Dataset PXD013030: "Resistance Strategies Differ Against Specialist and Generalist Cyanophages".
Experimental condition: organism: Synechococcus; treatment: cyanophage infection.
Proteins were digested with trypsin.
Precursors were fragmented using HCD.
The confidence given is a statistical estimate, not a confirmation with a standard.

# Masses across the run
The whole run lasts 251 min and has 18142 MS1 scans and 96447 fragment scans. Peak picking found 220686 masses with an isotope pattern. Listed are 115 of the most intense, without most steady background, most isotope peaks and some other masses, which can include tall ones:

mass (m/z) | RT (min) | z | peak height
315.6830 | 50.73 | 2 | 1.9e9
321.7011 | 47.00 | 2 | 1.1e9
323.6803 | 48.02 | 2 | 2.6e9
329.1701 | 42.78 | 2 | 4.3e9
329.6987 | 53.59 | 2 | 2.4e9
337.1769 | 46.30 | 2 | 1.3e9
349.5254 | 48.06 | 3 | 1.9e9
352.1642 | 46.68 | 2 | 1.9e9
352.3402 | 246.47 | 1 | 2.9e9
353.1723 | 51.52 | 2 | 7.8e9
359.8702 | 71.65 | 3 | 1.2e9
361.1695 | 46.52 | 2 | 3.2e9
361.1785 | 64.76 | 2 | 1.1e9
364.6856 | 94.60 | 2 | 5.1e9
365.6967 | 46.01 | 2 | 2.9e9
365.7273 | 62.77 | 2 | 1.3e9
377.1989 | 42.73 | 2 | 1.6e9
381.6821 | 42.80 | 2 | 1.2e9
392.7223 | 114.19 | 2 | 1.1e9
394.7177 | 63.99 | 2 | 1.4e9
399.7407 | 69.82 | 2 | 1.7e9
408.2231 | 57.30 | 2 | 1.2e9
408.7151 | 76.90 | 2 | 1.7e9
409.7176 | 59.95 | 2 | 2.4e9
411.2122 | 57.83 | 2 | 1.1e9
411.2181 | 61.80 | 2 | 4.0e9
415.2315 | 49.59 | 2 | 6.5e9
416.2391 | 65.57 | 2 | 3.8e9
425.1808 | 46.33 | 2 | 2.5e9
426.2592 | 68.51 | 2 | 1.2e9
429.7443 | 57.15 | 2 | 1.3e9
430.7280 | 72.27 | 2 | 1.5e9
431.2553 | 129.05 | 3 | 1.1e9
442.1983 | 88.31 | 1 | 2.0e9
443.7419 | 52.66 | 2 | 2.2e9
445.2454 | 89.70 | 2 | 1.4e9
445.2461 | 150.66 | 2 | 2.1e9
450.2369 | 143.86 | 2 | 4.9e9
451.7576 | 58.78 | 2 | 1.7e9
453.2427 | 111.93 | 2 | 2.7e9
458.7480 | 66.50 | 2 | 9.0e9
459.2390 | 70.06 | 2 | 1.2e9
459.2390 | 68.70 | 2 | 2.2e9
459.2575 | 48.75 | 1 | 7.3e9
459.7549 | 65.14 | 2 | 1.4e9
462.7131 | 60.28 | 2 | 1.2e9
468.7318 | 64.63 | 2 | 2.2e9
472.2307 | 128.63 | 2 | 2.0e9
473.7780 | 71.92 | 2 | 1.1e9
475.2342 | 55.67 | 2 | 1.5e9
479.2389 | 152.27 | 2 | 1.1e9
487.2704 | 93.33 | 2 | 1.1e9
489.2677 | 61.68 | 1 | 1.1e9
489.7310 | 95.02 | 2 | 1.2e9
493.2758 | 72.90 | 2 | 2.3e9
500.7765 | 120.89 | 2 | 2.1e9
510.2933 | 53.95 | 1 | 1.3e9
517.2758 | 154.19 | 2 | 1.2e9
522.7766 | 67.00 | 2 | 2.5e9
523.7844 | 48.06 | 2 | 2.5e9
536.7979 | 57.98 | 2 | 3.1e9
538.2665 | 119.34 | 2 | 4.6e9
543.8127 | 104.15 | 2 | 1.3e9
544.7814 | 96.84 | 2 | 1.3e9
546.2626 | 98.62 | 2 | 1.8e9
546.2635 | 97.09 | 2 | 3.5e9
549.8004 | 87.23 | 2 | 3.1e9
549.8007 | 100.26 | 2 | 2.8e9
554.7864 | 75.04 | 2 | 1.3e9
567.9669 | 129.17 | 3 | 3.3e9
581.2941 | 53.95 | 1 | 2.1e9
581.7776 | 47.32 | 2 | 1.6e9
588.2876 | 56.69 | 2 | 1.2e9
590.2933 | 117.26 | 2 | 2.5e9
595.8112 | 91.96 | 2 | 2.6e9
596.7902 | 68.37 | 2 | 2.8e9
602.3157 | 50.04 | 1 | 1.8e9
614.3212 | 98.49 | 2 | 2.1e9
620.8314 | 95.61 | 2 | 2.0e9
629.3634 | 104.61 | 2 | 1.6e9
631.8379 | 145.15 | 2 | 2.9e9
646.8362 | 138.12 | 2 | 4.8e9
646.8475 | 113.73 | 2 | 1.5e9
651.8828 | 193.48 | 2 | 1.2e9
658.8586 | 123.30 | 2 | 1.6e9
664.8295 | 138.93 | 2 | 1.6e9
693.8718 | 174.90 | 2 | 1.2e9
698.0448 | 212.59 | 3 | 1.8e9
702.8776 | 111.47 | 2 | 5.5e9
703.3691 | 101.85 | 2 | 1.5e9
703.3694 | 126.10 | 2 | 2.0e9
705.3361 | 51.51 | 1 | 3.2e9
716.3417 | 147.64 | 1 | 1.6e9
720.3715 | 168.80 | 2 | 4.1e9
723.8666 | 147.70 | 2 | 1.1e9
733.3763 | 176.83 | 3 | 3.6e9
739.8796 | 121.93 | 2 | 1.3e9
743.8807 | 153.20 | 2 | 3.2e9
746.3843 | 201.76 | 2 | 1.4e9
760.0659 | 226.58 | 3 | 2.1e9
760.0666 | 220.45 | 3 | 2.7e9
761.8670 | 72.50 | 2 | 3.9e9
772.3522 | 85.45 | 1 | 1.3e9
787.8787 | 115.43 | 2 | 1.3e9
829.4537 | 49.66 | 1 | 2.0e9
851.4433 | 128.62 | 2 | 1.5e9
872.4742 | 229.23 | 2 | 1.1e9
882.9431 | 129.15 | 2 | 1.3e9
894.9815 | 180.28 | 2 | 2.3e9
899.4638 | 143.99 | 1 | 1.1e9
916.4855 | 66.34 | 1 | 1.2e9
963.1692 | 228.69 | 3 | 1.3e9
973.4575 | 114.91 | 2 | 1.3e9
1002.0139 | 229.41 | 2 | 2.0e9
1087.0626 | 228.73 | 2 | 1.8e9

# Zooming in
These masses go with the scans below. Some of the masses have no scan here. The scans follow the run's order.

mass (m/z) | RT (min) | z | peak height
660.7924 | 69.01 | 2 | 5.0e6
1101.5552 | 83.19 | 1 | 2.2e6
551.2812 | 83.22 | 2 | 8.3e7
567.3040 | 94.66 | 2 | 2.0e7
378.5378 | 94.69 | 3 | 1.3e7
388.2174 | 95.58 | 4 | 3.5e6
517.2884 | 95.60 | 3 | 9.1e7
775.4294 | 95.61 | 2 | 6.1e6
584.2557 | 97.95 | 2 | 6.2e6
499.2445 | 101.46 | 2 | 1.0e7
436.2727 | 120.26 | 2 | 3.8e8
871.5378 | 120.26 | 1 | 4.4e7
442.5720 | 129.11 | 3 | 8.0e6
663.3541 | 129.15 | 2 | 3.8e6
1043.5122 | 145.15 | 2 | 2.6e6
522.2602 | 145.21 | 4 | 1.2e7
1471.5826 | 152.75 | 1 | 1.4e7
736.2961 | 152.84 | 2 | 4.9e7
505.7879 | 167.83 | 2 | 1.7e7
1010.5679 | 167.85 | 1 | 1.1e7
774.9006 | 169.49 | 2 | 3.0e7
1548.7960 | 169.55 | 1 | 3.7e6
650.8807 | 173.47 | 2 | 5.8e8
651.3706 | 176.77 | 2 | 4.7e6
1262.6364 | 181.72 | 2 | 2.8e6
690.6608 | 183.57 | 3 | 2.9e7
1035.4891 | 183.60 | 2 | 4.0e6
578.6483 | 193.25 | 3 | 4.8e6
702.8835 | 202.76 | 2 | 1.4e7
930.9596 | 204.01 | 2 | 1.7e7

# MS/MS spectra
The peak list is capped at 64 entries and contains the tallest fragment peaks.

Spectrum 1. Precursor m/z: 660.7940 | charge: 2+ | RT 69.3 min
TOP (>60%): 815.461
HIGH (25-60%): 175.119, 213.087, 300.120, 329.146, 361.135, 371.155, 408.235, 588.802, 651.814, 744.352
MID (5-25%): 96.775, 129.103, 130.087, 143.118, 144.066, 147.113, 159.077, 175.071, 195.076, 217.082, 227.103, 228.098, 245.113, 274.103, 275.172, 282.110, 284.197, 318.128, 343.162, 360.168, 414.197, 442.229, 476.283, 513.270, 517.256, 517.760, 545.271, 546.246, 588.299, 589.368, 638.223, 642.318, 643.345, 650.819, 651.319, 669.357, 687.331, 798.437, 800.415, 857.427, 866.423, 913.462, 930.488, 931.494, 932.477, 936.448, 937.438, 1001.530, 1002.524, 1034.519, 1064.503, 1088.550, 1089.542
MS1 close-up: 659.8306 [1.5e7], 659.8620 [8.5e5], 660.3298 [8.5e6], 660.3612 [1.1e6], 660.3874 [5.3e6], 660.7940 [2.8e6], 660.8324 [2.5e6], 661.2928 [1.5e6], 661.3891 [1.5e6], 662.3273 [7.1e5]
Labelled peaks:
147.113,y1 +K
687.331,y7
800.415,y8 +I
274.103,b2 +TD[+57.0215]
361.135,b3 +S
129.103,y1-H2O
130.087,y1-NH3
Peptide call: TD[+57.0215]SC[+57.0215]IGPDAEAK - doubtful; TDSC[+57.0215]IGPDAE[+57.0215]AK - doubtful; TDSC[+57.0215]IGPD[+57.0215]AEAK - doubtful

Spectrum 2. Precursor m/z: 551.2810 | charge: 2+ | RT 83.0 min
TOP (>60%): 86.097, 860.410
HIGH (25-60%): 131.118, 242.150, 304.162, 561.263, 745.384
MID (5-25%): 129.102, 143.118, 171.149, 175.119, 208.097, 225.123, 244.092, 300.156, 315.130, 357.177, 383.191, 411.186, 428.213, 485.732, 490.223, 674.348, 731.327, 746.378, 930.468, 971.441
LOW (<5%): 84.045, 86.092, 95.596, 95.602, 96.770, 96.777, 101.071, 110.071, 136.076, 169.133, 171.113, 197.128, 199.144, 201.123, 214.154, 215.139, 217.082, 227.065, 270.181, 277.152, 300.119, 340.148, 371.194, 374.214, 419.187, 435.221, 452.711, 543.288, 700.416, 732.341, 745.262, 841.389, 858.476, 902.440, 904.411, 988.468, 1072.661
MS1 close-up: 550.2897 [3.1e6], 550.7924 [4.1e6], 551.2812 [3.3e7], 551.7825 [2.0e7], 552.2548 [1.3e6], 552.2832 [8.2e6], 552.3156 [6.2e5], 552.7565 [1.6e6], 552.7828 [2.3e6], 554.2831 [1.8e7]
Labelled peaks:
175.119,y1 +R
304.162,y2 +E
419.187,y3 +D
490.223,y4 +A
561.263,y5 +A
674.348,y6 +I
745.384,y7 +A
860.410,y8 +D
988.468,y9 +Q
242.150,b2 +LQ
357.177,b3 +D
428.213,b4 +A
971.441,y9-NH3
485.732,y9-H2O^2
225.123,b2-NH3
340.148,b3-NH3
411.186,b4-NH3
214.154,a2
244.092,internal-QD
300.156,internal-DAI
315.130,internal-QDA
371.194,internal-DAIA
84.045,E-H2O immonium
86.097,L/I immonium
101.071,Q immonium
Peptide call: LQDAIAADER - confident

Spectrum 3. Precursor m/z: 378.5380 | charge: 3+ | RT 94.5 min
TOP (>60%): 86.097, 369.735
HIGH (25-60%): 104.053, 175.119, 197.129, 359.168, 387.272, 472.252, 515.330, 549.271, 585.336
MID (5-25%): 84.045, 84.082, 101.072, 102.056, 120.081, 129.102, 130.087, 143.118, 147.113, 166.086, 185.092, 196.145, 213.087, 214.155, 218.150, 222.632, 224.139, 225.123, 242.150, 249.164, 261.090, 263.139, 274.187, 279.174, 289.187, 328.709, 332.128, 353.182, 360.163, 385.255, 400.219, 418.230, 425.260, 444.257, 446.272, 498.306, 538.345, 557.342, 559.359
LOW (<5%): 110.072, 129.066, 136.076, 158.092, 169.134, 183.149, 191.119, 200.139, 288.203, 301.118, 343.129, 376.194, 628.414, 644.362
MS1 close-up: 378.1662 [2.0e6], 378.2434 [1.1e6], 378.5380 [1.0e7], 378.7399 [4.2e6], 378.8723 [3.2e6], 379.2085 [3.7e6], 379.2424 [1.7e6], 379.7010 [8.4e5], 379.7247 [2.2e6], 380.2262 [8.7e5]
Labelled peaks:
147.113,y1 +K
218.150,y2 +A
289.187,y3 +A
418.230,y4 +E
549.271,y5 +M
359.168,b3 +SRD
472.252,b4 +I
585.336,b5 +L
129.102,y1-H2O
130.087,y1-NH3
200.139,y2-H2O
400.219,y4-H2O
444.257,a4
557.342,a5
332.128,internal-MEA
498.306,internal-RDIL
84.045,E-H2O immonium
84.082,K-NH3 immonium
86.097,L/I immonium
102.056,E immonium
104.053,M immonium
Peptide call: SRDILMEAAK - confident

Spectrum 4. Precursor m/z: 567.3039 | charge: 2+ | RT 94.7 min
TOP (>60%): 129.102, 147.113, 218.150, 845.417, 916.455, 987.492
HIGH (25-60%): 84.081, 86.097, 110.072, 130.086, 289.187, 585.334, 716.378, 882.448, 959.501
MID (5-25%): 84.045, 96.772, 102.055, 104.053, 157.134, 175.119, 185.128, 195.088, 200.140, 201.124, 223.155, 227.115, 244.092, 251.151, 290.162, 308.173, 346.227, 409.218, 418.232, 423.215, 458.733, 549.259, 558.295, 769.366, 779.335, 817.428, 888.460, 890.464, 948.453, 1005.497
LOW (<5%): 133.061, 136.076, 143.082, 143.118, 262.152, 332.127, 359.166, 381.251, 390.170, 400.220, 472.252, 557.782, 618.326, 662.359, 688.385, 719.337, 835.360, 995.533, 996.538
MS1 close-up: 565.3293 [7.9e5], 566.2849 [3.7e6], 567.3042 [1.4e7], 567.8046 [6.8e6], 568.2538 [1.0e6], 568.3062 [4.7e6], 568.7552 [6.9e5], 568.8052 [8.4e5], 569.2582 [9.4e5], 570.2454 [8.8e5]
Same neutral mass as scan 3, at another charge and at about the same time. Shared peaks include that scan's b3, b4, b5, y1, y2, y3 and y4.
Labelled peaks:
147.113,y1 +K
218.150,y2 +A
289.187,y3 +A
418.232,y4 +E
662.359,y6 +LM
890.464,y8 +DI
359.166,b3 +SRD
472.252,b4 +I
585.334,b5 +L
716.378,b6 +M
845.417,b7 +E
423.215,b7^2
916.455,b8 +A
458.733,b8^2
987.492,b9 +A
129.102,y1-H2O
130.086,y1-NH3
200.140,y2-H2O
201.124,y2-NH3
400.220,y4-H2O
227.115,b2-NH3
688.385,a6
817.428,a7
888.460,a8
959.501,a9
558.295,parent-H2O^2
143.082,internal-AA
332.127,internal-MEA
84.045,E-H2O immonium
84.081,K-NH3 immonium
86.097,L/I immonium
102.055,E immonium
104.053,M immonium
Peptide call: SRDILMEAAK - confident

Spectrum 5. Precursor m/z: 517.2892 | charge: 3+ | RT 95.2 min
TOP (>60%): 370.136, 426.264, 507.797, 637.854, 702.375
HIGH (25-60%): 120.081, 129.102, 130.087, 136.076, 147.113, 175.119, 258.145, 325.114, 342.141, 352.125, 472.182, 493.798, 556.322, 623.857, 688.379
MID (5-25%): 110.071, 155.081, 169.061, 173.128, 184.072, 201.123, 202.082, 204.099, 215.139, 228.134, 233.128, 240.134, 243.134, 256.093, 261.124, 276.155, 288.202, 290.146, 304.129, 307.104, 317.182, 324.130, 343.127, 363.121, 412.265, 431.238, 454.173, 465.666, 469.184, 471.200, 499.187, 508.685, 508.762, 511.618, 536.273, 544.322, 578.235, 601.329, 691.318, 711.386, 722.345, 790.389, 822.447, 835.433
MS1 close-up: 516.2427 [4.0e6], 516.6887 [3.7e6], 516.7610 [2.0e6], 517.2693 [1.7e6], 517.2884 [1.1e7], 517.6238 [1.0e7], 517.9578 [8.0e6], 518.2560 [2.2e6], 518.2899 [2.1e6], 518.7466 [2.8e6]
Labelled peaks:
147.113,y1 +K
276.155,y2 +E
536.273,y4 +PY
426.264,b7^2
507.797,b8^2 +Y
556.322,b9^2 +P
637.854,b10^2 +Y
702.375,b11^2 +E
129.102,y1-H2O
130.087,y1-NH3
258.145,y2-H2O
688.379,y11-H2O^2
511.618,parent-NH3^3
136.076,Y immonium
Peptide call: RRPITVQYPYEK - fairly confident

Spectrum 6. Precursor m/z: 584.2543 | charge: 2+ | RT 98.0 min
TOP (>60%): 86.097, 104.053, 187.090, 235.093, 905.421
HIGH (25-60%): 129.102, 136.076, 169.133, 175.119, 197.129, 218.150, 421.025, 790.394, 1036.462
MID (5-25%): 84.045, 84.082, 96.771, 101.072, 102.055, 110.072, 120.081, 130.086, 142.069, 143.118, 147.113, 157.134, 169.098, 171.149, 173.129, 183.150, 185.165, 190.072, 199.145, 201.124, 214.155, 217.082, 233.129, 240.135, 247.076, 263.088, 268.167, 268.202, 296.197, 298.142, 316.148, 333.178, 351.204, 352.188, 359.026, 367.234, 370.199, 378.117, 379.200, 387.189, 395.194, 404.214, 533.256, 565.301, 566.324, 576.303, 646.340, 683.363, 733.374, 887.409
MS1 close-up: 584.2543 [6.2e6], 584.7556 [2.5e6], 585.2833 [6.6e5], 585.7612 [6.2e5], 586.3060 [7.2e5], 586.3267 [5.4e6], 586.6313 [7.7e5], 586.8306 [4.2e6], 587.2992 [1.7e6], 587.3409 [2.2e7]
Labelled peaks:
147.113,y1 +K
218.150,y2 +A
333.178,y3 +D
404.214,y4 +A
533.256,y5 +E
646.340,y6 +L
733.374,y7 +S
790.394,y8 +G
905.421,y9 +D
1036.462,y10 +M
263.088,b2 +MM
378.117,b3 +D
129.102,y1-H2O
130.086,y1-NH3
201.124,y2-NH3
316.148,y3-NH3
387.189,y4-NH3
887.409,y9-H2O
235.093,a2
247.076,internal-MD
84.045,E-H2O immonium
84.082,K-NH3 immonium
86.097,L/I immonium
102.055,E immonium
104.053,M immonium
Peptide call: MMDGSLEADAK - confident

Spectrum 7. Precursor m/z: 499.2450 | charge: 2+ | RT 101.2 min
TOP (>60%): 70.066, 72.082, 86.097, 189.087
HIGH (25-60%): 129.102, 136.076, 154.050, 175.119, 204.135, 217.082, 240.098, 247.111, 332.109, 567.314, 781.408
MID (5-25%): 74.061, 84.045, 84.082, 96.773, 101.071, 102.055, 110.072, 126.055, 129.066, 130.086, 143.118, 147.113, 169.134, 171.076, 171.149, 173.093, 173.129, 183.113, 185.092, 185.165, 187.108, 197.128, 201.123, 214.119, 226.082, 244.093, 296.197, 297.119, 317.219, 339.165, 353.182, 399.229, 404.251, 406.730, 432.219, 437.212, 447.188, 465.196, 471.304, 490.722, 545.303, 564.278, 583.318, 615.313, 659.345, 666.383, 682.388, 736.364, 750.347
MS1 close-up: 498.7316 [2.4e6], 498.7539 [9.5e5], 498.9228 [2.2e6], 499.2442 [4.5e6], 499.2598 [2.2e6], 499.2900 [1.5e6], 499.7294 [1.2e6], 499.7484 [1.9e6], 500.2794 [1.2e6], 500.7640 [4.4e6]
Labelled peaks: no ion series assigned
Peptide call: unidentified

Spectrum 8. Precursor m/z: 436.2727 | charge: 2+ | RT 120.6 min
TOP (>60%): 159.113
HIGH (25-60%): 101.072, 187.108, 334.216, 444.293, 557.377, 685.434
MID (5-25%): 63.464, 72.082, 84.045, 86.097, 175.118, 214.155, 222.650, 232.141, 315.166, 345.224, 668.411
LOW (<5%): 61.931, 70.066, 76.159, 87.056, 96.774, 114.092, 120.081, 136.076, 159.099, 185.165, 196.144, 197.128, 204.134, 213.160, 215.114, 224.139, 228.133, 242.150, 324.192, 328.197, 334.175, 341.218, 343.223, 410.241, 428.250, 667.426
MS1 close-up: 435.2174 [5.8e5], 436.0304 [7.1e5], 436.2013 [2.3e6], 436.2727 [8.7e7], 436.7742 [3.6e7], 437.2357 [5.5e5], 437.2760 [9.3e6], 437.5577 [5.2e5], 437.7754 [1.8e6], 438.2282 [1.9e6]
Labelled peaks:
175.118,y1 +R
232.141,y2 +G
345.224,y3 +L
444.293,y4 +V
222.650,y4^2
557.377,y5 +L
685.434,y6 +Q
343.223,y6^2
187.108,b2 +SV
315.166,b3 +Q
428.250,b4 +L
215.114,y2-NH3
328.197,y3-NH3
668.411,y6-NH3
410.241,b4-H2O
159.113,a2
185.165,internal-LV-CO
213.160,internal-LV
214.155,internal-QL-CO
228.133,internal-VQ
242.150,internal-QL
341.218,internal-VQL
72.082,V immonium
84.045,Q-NH3 immonium
86.097,L/I immonium
101.072,Q immonium
Peptide call: SVQLVLGR - confident

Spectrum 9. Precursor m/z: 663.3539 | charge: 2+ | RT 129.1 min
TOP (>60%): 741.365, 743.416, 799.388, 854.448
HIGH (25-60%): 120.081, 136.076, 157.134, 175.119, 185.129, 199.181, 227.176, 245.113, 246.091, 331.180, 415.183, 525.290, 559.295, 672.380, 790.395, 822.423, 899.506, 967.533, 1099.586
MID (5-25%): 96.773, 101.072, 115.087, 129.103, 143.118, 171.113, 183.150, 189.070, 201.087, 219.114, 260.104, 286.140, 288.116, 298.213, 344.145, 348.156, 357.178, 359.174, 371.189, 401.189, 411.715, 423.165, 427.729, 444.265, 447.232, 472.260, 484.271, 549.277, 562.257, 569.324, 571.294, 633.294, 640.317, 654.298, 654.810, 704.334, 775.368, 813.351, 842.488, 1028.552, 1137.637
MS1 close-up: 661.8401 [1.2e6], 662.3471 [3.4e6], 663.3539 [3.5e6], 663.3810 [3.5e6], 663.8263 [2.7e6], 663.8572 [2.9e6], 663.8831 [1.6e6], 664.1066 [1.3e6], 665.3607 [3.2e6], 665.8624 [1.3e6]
Labelled peaks:
175.119,y1 +R
525.290,y4 +HNV
640.317,y5 +D
741.365,y6 +T
371.189,y6^2
854.448,y7 +I
427.729,y7^2
967.533,y8 +L
484.271,y8^2
1137.637,y10 +GI
569.324,y10^2
189.070,b2 +GM
246.091,b3 +G
359.174,b4 +I
472.260,b5 +L
331.180,a4
444.265,a5
Peptide call: GMGILITDHNVR - confident

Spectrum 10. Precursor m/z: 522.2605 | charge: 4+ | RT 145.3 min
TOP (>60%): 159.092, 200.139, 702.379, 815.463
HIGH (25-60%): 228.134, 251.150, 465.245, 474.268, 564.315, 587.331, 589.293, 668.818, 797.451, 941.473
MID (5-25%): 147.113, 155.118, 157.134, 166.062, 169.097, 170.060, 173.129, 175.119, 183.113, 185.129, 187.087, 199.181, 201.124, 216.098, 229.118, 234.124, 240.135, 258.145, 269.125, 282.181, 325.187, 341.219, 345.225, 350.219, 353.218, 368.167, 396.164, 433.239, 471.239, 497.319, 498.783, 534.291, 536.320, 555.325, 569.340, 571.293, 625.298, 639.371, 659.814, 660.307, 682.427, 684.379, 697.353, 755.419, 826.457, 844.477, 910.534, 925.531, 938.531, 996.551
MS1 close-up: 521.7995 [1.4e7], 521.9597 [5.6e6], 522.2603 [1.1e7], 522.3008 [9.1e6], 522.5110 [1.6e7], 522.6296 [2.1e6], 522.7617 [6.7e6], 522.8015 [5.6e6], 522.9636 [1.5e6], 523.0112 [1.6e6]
Labelled peaks:
147.113,y1 +K
433.239,y4 +GTQ
534.291,y5 +T
697.353,y6 +Y
941.473,y8 +PF
471.239,y8^2
625.298,y11^2 +GNH
668.818,y12^2 +S
251.150,b2 +LH
350.219,b3 +V
465.245,b4 +D
564.315,b5 +V
258.145,y2-NH3
659.814,y12-H2O^2
660.307,y12-NH3^2
536.320,a5
396.164,internal-SGNH
159.092,W immonium
Peptide call: LHVDVWSGNHPFYTGTQK - confident

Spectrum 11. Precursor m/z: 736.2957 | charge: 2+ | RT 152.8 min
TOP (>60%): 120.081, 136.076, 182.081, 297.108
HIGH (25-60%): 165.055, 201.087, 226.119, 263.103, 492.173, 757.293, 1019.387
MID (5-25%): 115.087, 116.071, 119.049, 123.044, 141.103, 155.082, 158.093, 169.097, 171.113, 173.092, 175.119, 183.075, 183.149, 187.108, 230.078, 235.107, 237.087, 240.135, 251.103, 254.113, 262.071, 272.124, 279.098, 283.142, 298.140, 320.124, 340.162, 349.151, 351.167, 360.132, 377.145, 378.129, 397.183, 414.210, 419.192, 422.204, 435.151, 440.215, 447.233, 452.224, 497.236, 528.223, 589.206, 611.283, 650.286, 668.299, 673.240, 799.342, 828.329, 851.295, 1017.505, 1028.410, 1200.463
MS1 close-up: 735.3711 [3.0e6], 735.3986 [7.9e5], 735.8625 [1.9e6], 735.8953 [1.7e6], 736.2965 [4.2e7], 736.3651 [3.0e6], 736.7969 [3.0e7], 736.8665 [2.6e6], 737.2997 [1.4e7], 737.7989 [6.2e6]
Labelled peaks:
182.081,y1 +Y
297.108,y2 +D
673.240,y6
1200.463,y13
201.087,b2 +EA
272.124,b3 +A
440.215,b5 +PA
497.236,b6 +G
611.283,b8 +GG
668.299,b9 +G
799.342,b10 +M
1028.410,b13 +GGD
279.098,y2-H2O
183.075,b2-H2O
254.113,b3-H2O
351.167,b4-H2O
422.204,b5-H2O
650.286,b9-H2O
173.092,a2
141.103,internal-AP-CO
169.097,internal-AP
226.119,internal-PAG
230.078,internal-GGD
235.107,internal-DF-CO
240.135,internal-AAP
263.103,internal-DF
283.142,internal-PAGG
320.124,internal-GDF
340.162,internal-PAGGG
377.145,internal-GGDF
378.129,internal-DFD
397.183,internal-PAGGGG
435.151,internal-GDFD
120.081,F immonium
136.076,Y immonium
Peptide call: EAAPAGGGGMGGDFDY - confident

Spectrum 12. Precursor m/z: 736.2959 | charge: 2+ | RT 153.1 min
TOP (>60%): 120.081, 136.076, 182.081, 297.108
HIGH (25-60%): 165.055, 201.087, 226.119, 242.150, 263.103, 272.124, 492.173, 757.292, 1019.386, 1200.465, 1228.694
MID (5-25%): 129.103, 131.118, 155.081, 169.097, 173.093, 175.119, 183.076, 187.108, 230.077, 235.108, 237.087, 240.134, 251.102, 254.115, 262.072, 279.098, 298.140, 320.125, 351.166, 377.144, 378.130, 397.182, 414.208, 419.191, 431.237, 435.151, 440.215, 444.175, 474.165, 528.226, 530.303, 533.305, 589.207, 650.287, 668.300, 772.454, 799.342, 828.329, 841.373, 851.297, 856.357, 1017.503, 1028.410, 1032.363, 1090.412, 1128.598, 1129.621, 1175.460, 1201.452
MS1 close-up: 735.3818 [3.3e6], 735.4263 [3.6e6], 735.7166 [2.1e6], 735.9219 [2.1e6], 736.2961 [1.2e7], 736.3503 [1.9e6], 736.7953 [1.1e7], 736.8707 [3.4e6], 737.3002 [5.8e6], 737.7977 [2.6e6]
Same precursor as scan 11 and at about the same time. The peaks in common include that scan's b3, b5, b9, b10, b13, y1, y2 and y13.
Labelled peaks:
182.081,y1 +Y
297.108,y2 +D
444.175,y3 +F
1032.363,y11
1200.465,y13 +PA
201.087,b2 +EA
272.124,b3 +A
440.215,b5 +PA
668.300,b9
799.342,b10 +M
856.357,b11 +G
1028.410,b13 +GD
279.098,y2-H2O
183.076,b2-H2O
254.115,b3-H2O
351.166,b4-H2O
650.287,b9-H2O
173.093,a2
169.097,internal-AP
226.119,internal-PAG
230.077,internal-GGD
235.108,internal-DF-CO
240.134,internal-AAP
263.103,internal-DF
320.125,internal-GDF
377.144,internal-GGDF
378.130,internal-DFD
397.182,internal-PAGGGG
435.151,internal-GDFD
120.081,F immonium
136.076,Y immonium
Peptide call: EAAPAGGGGMGGDFDY - confident

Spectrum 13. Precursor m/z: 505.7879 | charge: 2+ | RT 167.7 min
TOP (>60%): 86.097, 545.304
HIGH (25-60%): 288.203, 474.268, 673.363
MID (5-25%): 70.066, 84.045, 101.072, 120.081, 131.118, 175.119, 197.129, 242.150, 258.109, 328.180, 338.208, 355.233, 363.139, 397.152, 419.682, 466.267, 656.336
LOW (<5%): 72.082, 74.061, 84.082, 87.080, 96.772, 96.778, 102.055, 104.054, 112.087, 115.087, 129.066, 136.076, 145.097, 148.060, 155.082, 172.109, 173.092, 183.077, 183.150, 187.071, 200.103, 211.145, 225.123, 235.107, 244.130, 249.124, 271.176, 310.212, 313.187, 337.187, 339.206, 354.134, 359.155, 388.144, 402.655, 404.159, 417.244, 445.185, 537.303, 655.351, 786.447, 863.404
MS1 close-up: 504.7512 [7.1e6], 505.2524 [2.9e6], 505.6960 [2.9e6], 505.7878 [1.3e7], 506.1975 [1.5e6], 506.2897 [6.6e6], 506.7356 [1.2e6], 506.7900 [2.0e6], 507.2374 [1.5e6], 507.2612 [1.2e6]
Labelled peaks:
175.119,y1 +R
288.203,y2 +L
417.244,y3 +E
474.268,y4 +G
545.304,y5 +A
673.363,y6 +Q
337.187,y6^2
786.447,y7 +L
225.123,b2 +[-17.0265]-QL
338.208,b3 +L
466.267,b4 +Q
537.303,b5 +A
271.176,y2-NH3
655.351,y6-H2O
656.336,y6-NH3
328.180,y6-H2O^2
84.045,a1
197.129,a2
310.212,a3
129.066,internal-AG
172.109,internal-QA-CO
187.071,internal-GE
200.103,internal-QA
242.150,internal-LQ
258.109,internal-AGE
313.187,internal-LQA
355.233,internal-LLQ
86.097,L/I immonium
101.072,Q immonium
102.055,E immonium
112.087,R-NH3 immonium
Peptide call: [-17.0265]-QLLQAGELR - confident

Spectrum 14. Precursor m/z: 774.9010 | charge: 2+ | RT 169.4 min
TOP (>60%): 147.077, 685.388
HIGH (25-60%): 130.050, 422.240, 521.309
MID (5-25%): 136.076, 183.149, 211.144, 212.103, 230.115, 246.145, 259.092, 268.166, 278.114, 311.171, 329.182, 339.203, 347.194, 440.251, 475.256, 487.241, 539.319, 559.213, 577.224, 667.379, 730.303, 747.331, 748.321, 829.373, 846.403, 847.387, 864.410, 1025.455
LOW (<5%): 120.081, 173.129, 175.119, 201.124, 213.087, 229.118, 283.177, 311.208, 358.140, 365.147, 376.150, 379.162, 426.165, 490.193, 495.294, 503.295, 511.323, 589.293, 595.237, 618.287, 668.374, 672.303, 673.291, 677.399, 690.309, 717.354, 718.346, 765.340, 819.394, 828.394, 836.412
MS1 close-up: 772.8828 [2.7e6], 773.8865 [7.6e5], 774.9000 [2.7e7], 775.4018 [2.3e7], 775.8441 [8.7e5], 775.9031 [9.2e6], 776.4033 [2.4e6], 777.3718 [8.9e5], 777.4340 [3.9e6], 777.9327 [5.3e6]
Labelled peaks:
147.077,y1 +Q
246.145,y2 +V
347.194,y3 +T
475.256,y5 +GA
685.388,y7 +PI
595.237,b5
765.340,b7 +LG
864.410,b8 +V
130.050,y1-NH3
229.118,y2-NH3
329.182,y3-H2O
667.379,y7-H2O
213.087,b2-H2O
376.150,b3-H2O
490.193,b4-H2O
577.224,b5-H2O
690.309,b6-H2O
747.331,b7-H2O
748.321,b7-NH3
846.403,b8-H2O
847.387,b8-NH3
836.412,a8
173.129,internal-SL-CO
183.149,internal-PI-CO
201.124,internal-SL
211.144,internal-PI
212.103,internal-GAT-H2O
230.115,internal-GAT
268.166,internal-PIG
278.114,internal-YN
339.203,internal-PIGA
365.147,internal-YNS
379.162,internal-TYN
440.251,internal-PIGAT
539.319,internal-PIGATV
136.076,Y immonium
Peptide call: ETYNSLGVPIGATVQ - confident

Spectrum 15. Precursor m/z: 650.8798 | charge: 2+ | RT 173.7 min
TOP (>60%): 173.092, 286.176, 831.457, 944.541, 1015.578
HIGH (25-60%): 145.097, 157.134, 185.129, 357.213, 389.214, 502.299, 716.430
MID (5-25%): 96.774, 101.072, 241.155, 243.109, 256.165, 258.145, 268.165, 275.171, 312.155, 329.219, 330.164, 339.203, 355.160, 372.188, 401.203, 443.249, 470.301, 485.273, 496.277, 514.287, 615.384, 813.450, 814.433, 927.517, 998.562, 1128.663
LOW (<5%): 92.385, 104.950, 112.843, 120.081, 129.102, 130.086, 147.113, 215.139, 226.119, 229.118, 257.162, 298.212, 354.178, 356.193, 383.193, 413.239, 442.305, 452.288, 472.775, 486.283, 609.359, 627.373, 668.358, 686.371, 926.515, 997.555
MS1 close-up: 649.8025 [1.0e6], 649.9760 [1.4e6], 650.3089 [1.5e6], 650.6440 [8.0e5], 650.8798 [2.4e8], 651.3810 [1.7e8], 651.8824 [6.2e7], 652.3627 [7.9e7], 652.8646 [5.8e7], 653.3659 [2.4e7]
Labelled peaks:
147.113,y1 +K
275.171,y2 +Q
389.214,y3 +N
502.299,y4 +L
615.384,y5 +I
716.430,y6 +T
831.457,y7 +D
944.541,y8 +I
472.775,y8^2
1015.578,y9 +A
1128.663,y10 +I
173.092,b2 +TA
286.176,b3 +I
357.213,b4 +A
470.301,b5 +I
686.371,b7 +DT
129.102,y1-H2O
130.086,y1-NH3
257.162,y2-H2O
258.145,y2-NH3
372.188,y3-NH3
485.273,y4-NH3
813.450,y7-H2O
814.433,y7-NH3
927.517,y8-NH3
268.165,b3-H2O
339.203,b4-H2O
452.288,b5-H2O
668.358,b7-H2O
145.097,a2
329.219,a4
442.305,a5
157.134,internal-AI-CO
185.129,internal-AI
215.139,internal-TI
229.118,internal-ID
243.109,internal-NQ
256.165,internal-AIA
298.212,internal-IAI
312.155,internal-IDT-H2O
330.164,internal-IDT
356.193,internal-LNQ
401.203,internal-AIDT
413.239,internal-IAID
443.249,internal-IDTI
101.072,Q immonium
Peptide call: TAIAIDTILNQK - tentative; TAIAIDTIINQK - tentative

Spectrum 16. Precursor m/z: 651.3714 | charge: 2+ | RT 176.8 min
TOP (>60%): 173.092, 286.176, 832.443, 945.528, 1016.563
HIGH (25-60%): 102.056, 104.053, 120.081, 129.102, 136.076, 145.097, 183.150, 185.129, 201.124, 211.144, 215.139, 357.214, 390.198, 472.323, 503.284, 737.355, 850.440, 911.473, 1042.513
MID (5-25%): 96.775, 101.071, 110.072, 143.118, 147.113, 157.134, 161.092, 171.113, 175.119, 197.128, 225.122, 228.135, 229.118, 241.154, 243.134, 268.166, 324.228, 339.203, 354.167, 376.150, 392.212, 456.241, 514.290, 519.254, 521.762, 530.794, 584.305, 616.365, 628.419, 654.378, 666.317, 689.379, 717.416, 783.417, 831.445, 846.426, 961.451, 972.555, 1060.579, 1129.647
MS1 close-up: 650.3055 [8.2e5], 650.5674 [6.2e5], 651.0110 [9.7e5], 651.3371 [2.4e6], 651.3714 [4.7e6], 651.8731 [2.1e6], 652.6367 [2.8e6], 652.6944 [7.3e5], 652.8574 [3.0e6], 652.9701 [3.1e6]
Labelled peaks:
147.113,y1 +K
390.198,y3 +NQ[+0.9840]
503.284,y4 +L
616.365,y5 +I
717.416,y6 +T
832.443,y7 +D
945.528,y8 +I
1016.563,y9 +A
1129.647,y10 +I
173.092,b2 +TA
286.176,b3 +I
357.214,b4 +A
129.102,y1-H2O
268.166,b3-H2O
339.203,b4-H2O
145.097,a2
157.134,internal-AI-CO
185.129,internal-AI
197.128,internal-TI-H2O
201.124,internal-ID-CO
215.139,internal-TI
228.135,internal-LN
229.118,internal-ID
Peptide call: TAIAIDTILNQ[+0.9840]K - tentative; TAIAIDTIINQ[+0.9840]K - tentative; TAIAIDTILN[+0.9840]QK - doubtful

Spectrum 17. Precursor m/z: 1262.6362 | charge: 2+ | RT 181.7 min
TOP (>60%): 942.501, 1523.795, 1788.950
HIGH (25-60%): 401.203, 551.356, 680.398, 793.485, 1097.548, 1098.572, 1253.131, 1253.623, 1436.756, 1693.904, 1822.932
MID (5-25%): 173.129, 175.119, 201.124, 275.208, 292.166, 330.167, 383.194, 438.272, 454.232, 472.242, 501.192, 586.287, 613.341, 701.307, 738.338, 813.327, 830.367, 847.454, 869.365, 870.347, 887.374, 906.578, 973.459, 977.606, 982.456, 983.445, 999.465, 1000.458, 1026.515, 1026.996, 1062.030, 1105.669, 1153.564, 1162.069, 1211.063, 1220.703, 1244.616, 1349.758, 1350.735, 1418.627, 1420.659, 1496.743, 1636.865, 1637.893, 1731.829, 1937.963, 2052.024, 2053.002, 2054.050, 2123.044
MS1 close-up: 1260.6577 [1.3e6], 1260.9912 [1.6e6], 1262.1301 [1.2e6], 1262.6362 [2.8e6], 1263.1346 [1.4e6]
Labelled peaks:
275.208,y2 +KK
438.272,y3 +Y
551.356,y4 +L
680.398,y5 +E
793.485,y6 +L
906.578,y7 +L
977.606,y8 +A
1105.669,y9 +Q
1220.703,y10 +D
1436.756,y12 +SE
1523.795,y13 +S
1636.865,y14 +I
1693.904,y15 +G
847.454,y15^2
1822.932,y16 +E
1937.963,y17 +D
2053.002,y18 +D
1026.996,y18^2
1162.069,y21^2 +QAA
201.124,b2 +SI
586.287,b6
701.307,b7 +D
830.367,b8 +E
887.374,b9 +G
1000.458,b10 +I
1153.564,y21-NH3^2
383.194,b4-NH3
454.232,b5-NH3
813.327,b8-NH3
869.365,b9-H2O
870.347,b9-NH3
982.456,b10-H2O
983.445,b10-NH3
173.129,a2
1253.131,parent-H2O^2
1253.623,parent-NH3^2
292.166,internal-YK
Peptide call: SIQAADDEGISSEDQALLELYKK with an M+1 precursor - confident

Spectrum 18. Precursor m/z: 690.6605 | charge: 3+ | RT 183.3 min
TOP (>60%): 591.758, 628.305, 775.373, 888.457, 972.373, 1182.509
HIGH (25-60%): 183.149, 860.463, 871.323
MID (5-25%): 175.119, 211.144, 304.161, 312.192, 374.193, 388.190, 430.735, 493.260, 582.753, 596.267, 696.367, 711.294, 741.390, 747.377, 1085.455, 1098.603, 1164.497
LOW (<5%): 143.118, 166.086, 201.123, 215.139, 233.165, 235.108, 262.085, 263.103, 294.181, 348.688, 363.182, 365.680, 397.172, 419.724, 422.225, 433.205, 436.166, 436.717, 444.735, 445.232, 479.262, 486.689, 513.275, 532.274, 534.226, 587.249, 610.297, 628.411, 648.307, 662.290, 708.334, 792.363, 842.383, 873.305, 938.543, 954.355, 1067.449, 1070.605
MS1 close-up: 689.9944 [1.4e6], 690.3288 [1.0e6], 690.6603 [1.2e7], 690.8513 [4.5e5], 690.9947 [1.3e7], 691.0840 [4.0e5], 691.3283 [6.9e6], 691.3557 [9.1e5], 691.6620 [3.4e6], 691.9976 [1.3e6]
Labelled peaks:
175.119,y1 +R
304.161,y2 +E
433.205,y3 +E
596.267,y4 +Y
711.294,y5 +D
871.323,y6 +C[+57.0215]
436.166,y6^2
972.373,y7 +T
486.689,y7^2
1085.455,y8 +L
1182.509,y9 +P
591.758,y9^2
513.275,b5
628.305,b6 +D
775.373,b7 +F
388.190,b7^2
888.457,b8 +L
444.735,b8^2
493.260,b9^2 +P
1098.603,b10 +L
954.355,y7-H2O
1067.449,y8-H2O
534.226,y8-H2O^2
1164.497,y9-H2O
582.753,y9-H2O^2
610.297,b6-H2O
747.377,a7
860.463,a8
1070.605,a10
183.149,internal-LP-CO
211.144,internal-LP
215.139,internal-LT
235.108,internal-DF-CO
262.085,internal-TC[+57.0215]
263.103,internal-DF
294.181,internal-PLT-H2O
312.192,internal-PLT
587.249,internal-PLTC[+57.0215]D
Peptide call: GREGIDFLPLTC[+57.0215]DYEER - confident

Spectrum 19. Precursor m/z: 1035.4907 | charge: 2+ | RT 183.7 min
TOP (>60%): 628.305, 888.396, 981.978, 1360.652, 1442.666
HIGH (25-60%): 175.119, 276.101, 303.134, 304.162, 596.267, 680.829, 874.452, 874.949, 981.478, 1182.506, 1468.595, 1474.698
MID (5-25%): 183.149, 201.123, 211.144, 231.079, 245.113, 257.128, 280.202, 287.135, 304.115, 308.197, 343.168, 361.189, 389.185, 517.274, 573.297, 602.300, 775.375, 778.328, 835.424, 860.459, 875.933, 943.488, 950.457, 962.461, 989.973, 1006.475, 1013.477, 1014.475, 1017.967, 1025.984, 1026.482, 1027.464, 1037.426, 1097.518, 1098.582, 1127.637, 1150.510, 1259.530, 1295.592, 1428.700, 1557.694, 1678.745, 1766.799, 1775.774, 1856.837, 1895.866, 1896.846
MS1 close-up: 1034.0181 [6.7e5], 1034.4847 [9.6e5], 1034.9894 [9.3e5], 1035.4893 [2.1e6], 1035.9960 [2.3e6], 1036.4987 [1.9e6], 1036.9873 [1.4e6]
The same neutral mass as scan 18, at another charge and at about the same time. The peaks in common include that scan's b6, b7, b10, y1, y2, y4 and y9.
Labelled peaks:
175.119,y1 +R
304.162,y2 +E
596.267,y4 +YE
1182.506,y9
1295.592,y10 +L
1442.666,y11 +F
1557.694,y12 +D
1856.837,y15 +EGI
343.168,b3 +GRE
628.305,b6 +GID
775.375,b7 +F
1098.582,b10 +LPL
1474.698,b13 +TC[+57.0215]D
1766.799,b15 +YE
1895.866,b16 +E
287.135,y2-NH3
1026.482,parent-H2O^2
Peptide call: GREGIDFLPLTC[+57.0215]DYEER - confident

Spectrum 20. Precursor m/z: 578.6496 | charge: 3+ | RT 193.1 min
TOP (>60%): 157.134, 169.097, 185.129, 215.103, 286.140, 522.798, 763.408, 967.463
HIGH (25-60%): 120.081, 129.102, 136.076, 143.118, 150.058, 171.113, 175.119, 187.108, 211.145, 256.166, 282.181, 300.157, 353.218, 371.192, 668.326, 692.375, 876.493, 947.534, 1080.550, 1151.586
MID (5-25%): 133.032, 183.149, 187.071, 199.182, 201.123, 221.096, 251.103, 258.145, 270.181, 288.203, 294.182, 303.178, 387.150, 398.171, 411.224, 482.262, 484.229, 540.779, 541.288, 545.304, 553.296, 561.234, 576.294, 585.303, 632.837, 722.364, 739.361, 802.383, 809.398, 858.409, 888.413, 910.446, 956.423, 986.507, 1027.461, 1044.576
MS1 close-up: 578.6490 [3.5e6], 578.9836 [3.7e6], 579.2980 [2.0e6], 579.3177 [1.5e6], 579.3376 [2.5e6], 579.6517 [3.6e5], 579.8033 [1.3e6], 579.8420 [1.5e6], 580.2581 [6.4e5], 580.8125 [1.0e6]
Labelled peaks:
294.182,y2 +KF
585.303,y5 +GAY
722.364,y6 +H
809.398,y7 +S
910.446,y8 +T
967.463,y9 +G
1080.550,y10 +I
540.779,y10^2
1151.586,y11 +A
576.294,y11^2
632.837,y12^2 +I
215.103,b2 +VD
286.140,b3 +A
187.108,a2
258.145,a3
256.166,internal-ALA
300.157,internal-DAL
371.192,internal-DALA
120.081,F immonium
136.076,Y immonium
Peptide call: VDALAIAIGTSHGAYKF - confident

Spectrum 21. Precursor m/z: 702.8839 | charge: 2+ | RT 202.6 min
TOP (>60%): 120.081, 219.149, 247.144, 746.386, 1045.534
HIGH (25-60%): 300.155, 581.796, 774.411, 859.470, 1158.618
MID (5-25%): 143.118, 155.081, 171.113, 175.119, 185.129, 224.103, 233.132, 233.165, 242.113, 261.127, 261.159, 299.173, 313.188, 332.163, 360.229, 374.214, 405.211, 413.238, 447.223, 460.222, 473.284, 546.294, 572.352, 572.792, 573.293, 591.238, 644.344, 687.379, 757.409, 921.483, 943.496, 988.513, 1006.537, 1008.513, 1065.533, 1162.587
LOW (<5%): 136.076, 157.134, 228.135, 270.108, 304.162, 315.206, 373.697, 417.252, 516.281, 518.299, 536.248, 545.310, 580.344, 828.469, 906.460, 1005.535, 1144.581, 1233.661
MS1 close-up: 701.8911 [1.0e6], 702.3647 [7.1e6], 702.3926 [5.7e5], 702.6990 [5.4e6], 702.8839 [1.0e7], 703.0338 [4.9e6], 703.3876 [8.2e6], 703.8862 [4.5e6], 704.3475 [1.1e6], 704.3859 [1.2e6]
Labelled peaks:
175.119,y1 +R
304.162,y2 +E
405.211,y3 +T
536.248,y4 +M
746.386,y6 +PL
373.697,y6^2
859.470,y7 +L
988.513,y8 +E
1045.534,y9 +G
1158.618,y10 +I
247.144,b2 +VF
360.229,b3 +I
417.252,b4 +G
546.294,b5 +E
644.344,y11-H2O^2
219.149,a2
518.299,a5
143.118,internal-IG-CO
171.113,internal-IG
233.165,internal-FI-CO
261.159,internal-FI
300.155,internal-IGE
413.238,internal-IGEL
447.223,internal-FIGE
120.081,F immonium
Peptide call: VFIGELPLMTER - confident

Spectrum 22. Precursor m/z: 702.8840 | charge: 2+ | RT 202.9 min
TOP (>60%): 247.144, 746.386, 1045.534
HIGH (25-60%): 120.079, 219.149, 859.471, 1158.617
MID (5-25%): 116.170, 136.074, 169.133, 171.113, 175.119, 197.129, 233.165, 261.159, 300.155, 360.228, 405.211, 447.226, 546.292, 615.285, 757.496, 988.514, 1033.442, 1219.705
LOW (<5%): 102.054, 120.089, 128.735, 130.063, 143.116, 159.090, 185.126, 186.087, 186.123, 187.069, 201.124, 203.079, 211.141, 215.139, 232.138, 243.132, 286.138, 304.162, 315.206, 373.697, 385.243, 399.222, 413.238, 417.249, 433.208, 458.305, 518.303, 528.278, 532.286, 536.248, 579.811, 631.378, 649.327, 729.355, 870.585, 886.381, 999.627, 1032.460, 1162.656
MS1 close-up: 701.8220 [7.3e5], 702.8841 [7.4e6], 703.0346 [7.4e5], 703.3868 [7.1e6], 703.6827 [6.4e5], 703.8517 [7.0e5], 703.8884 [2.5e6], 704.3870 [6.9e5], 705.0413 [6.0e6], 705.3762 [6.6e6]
The same precursor as scan 21 and at about the same time. Recurring here: that scan's y3, y4, y6, y6^2, y7, y8, y9 and y10.
Labelled peaks:
175.119,y1 +R
304.162,y2 +E
405.211,y3 +T
536.248,y4 +M
649.327,y5 +L
746.386,y6 +P
373.697,y6^2
859.471,y7 +L
988.514,y8 +E
1045.534,y9 +G
1158.617,y10 +I
579.811,y10^2
247.144,b2 +VF
360.228,b3 +I
417.249,b4 +G
546.292,b5 +E
729.355,y6-NH3
528.278,b5-H2O
219.149,a2
171.113,internal-IG
215.139,internal-EL-CO
233.165,internal-FI-CO
243.132,internal-EL
261.159,internal-FI
300.155,internal-IGE
413.238,internal-IGEL
447.226,internal-FIGE
102.054,E immonium
120.079,F immonium
Peptide call: VFIGELPLMTER - confident

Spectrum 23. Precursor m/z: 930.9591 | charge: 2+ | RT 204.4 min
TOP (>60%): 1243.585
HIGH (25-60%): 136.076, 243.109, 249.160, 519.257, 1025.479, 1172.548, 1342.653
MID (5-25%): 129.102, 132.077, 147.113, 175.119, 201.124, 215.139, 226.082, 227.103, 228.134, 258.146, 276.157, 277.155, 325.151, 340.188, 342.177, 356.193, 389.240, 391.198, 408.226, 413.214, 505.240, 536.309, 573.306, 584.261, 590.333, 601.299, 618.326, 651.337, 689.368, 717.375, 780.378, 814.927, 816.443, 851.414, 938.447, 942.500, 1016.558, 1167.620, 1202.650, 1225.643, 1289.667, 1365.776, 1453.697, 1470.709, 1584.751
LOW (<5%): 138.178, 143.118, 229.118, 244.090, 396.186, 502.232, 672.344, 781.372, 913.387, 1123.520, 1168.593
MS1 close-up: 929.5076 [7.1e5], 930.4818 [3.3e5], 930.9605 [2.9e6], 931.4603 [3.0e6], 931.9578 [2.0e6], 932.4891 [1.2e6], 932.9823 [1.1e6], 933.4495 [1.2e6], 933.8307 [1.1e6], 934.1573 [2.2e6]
Labelled peaks:
147.113,y1 +K
276.157,y2 +E
389.240,y3 +L
536.309,y4 +F
651.337,y5 +D
780.378,y6 +E
851.414,y7 +A
938.447,y8 +S
1025.479,y9 +S
1172.548,y10 +F
1243.585,y11 +A
1342.653,y12 +V
1470.709,y13 +Q
1584.751,y14 +N
277.155,b2 +YI
391.198,b3 +N
519.257,b4 +Q
618.326,b5 +V
689.368,b6 +A
129.102,y1-H2O
258.146,y2-H2O
1453.697,y13-NH3
502.232,b4-NH3
601.299,b5-NH3
249.160,a2
590.333,a5
228.134,internal-IN
243.109,internal-NQ
342.177,internal-NQV
356.193,internal-INQ
413.214,internal-NQVA
136.076,Y immonium
Peptide call: YINQVAFSSAEDFLEK - fairly confident

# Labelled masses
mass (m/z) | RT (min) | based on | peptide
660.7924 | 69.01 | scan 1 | TD[+57.0215]SC[+57.0215]IGPDAEAK (only a guess)
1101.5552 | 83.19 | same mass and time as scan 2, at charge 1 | LQDAIAADER
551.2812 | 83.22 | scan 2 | LQDAIAADER
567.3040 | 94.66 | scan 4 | SRDILMEAAK
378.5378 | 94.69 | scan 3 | SRDILMEAAK
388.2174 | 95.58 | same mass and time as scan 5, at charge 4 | RRPITVQYPYEK
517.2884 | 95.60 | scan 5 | RRPITVQYPYEK
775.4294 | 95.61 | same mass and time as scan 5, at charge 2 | RRPITVQYPYEK
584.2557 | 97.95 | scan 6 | MMDGSLEADAK
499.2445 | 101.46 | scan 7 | unassigned
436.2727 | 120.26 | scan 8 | SVQLVLGR
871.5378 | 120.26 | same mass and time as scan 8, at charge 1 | SVQLVLGR
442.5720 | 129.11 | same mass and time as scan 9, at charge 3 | GMGILITDHNVR
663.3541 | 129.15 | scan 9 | GMGILITDHNVR
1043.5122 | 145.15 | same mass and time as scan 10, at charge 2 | LHVDVWSGNHPFYTGTQK
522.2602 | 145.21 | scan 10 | LHVDVWSGNHPFYTGTQK
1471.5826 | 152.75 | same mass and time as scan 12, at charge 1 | EAAPAGGGGMGGDFDY
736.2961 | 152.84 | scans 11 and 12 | EAAPAGGGGMGGDFDY
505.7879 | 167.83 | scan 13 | [-17.0265]-QLLQAGELR
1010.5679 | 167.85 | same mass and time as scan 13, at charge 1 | [-17.0265]-QLLQAGELR
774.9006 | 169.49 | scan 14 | ETYNSLGVPIGATVQ
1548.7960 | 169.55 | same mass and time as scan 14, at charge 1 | ETYNSLGVPIGATVQ
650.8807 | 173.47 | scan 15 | TAIAIDTILNQK (I or L uncertain)
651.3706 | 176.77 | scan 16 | TAIAIDTILNQ[+0.9840]K (site uncertain)
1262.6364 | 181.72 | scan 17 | SIQAADDEGISSEDQALLELYKK with an M+1 precursor
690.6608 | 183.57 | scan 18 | GREGIDFLPLTC[+57.0215]DYEER
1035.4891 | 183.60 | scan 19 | GREGIDFLPLTC[+57.0215]DYEER
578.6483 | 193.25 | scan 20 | VDALAIAIGTSHGAYKF
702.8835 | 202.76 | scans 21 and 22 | VFIGELPLMTER
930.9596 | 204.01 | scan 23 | YINQVAFSSAEDFLEK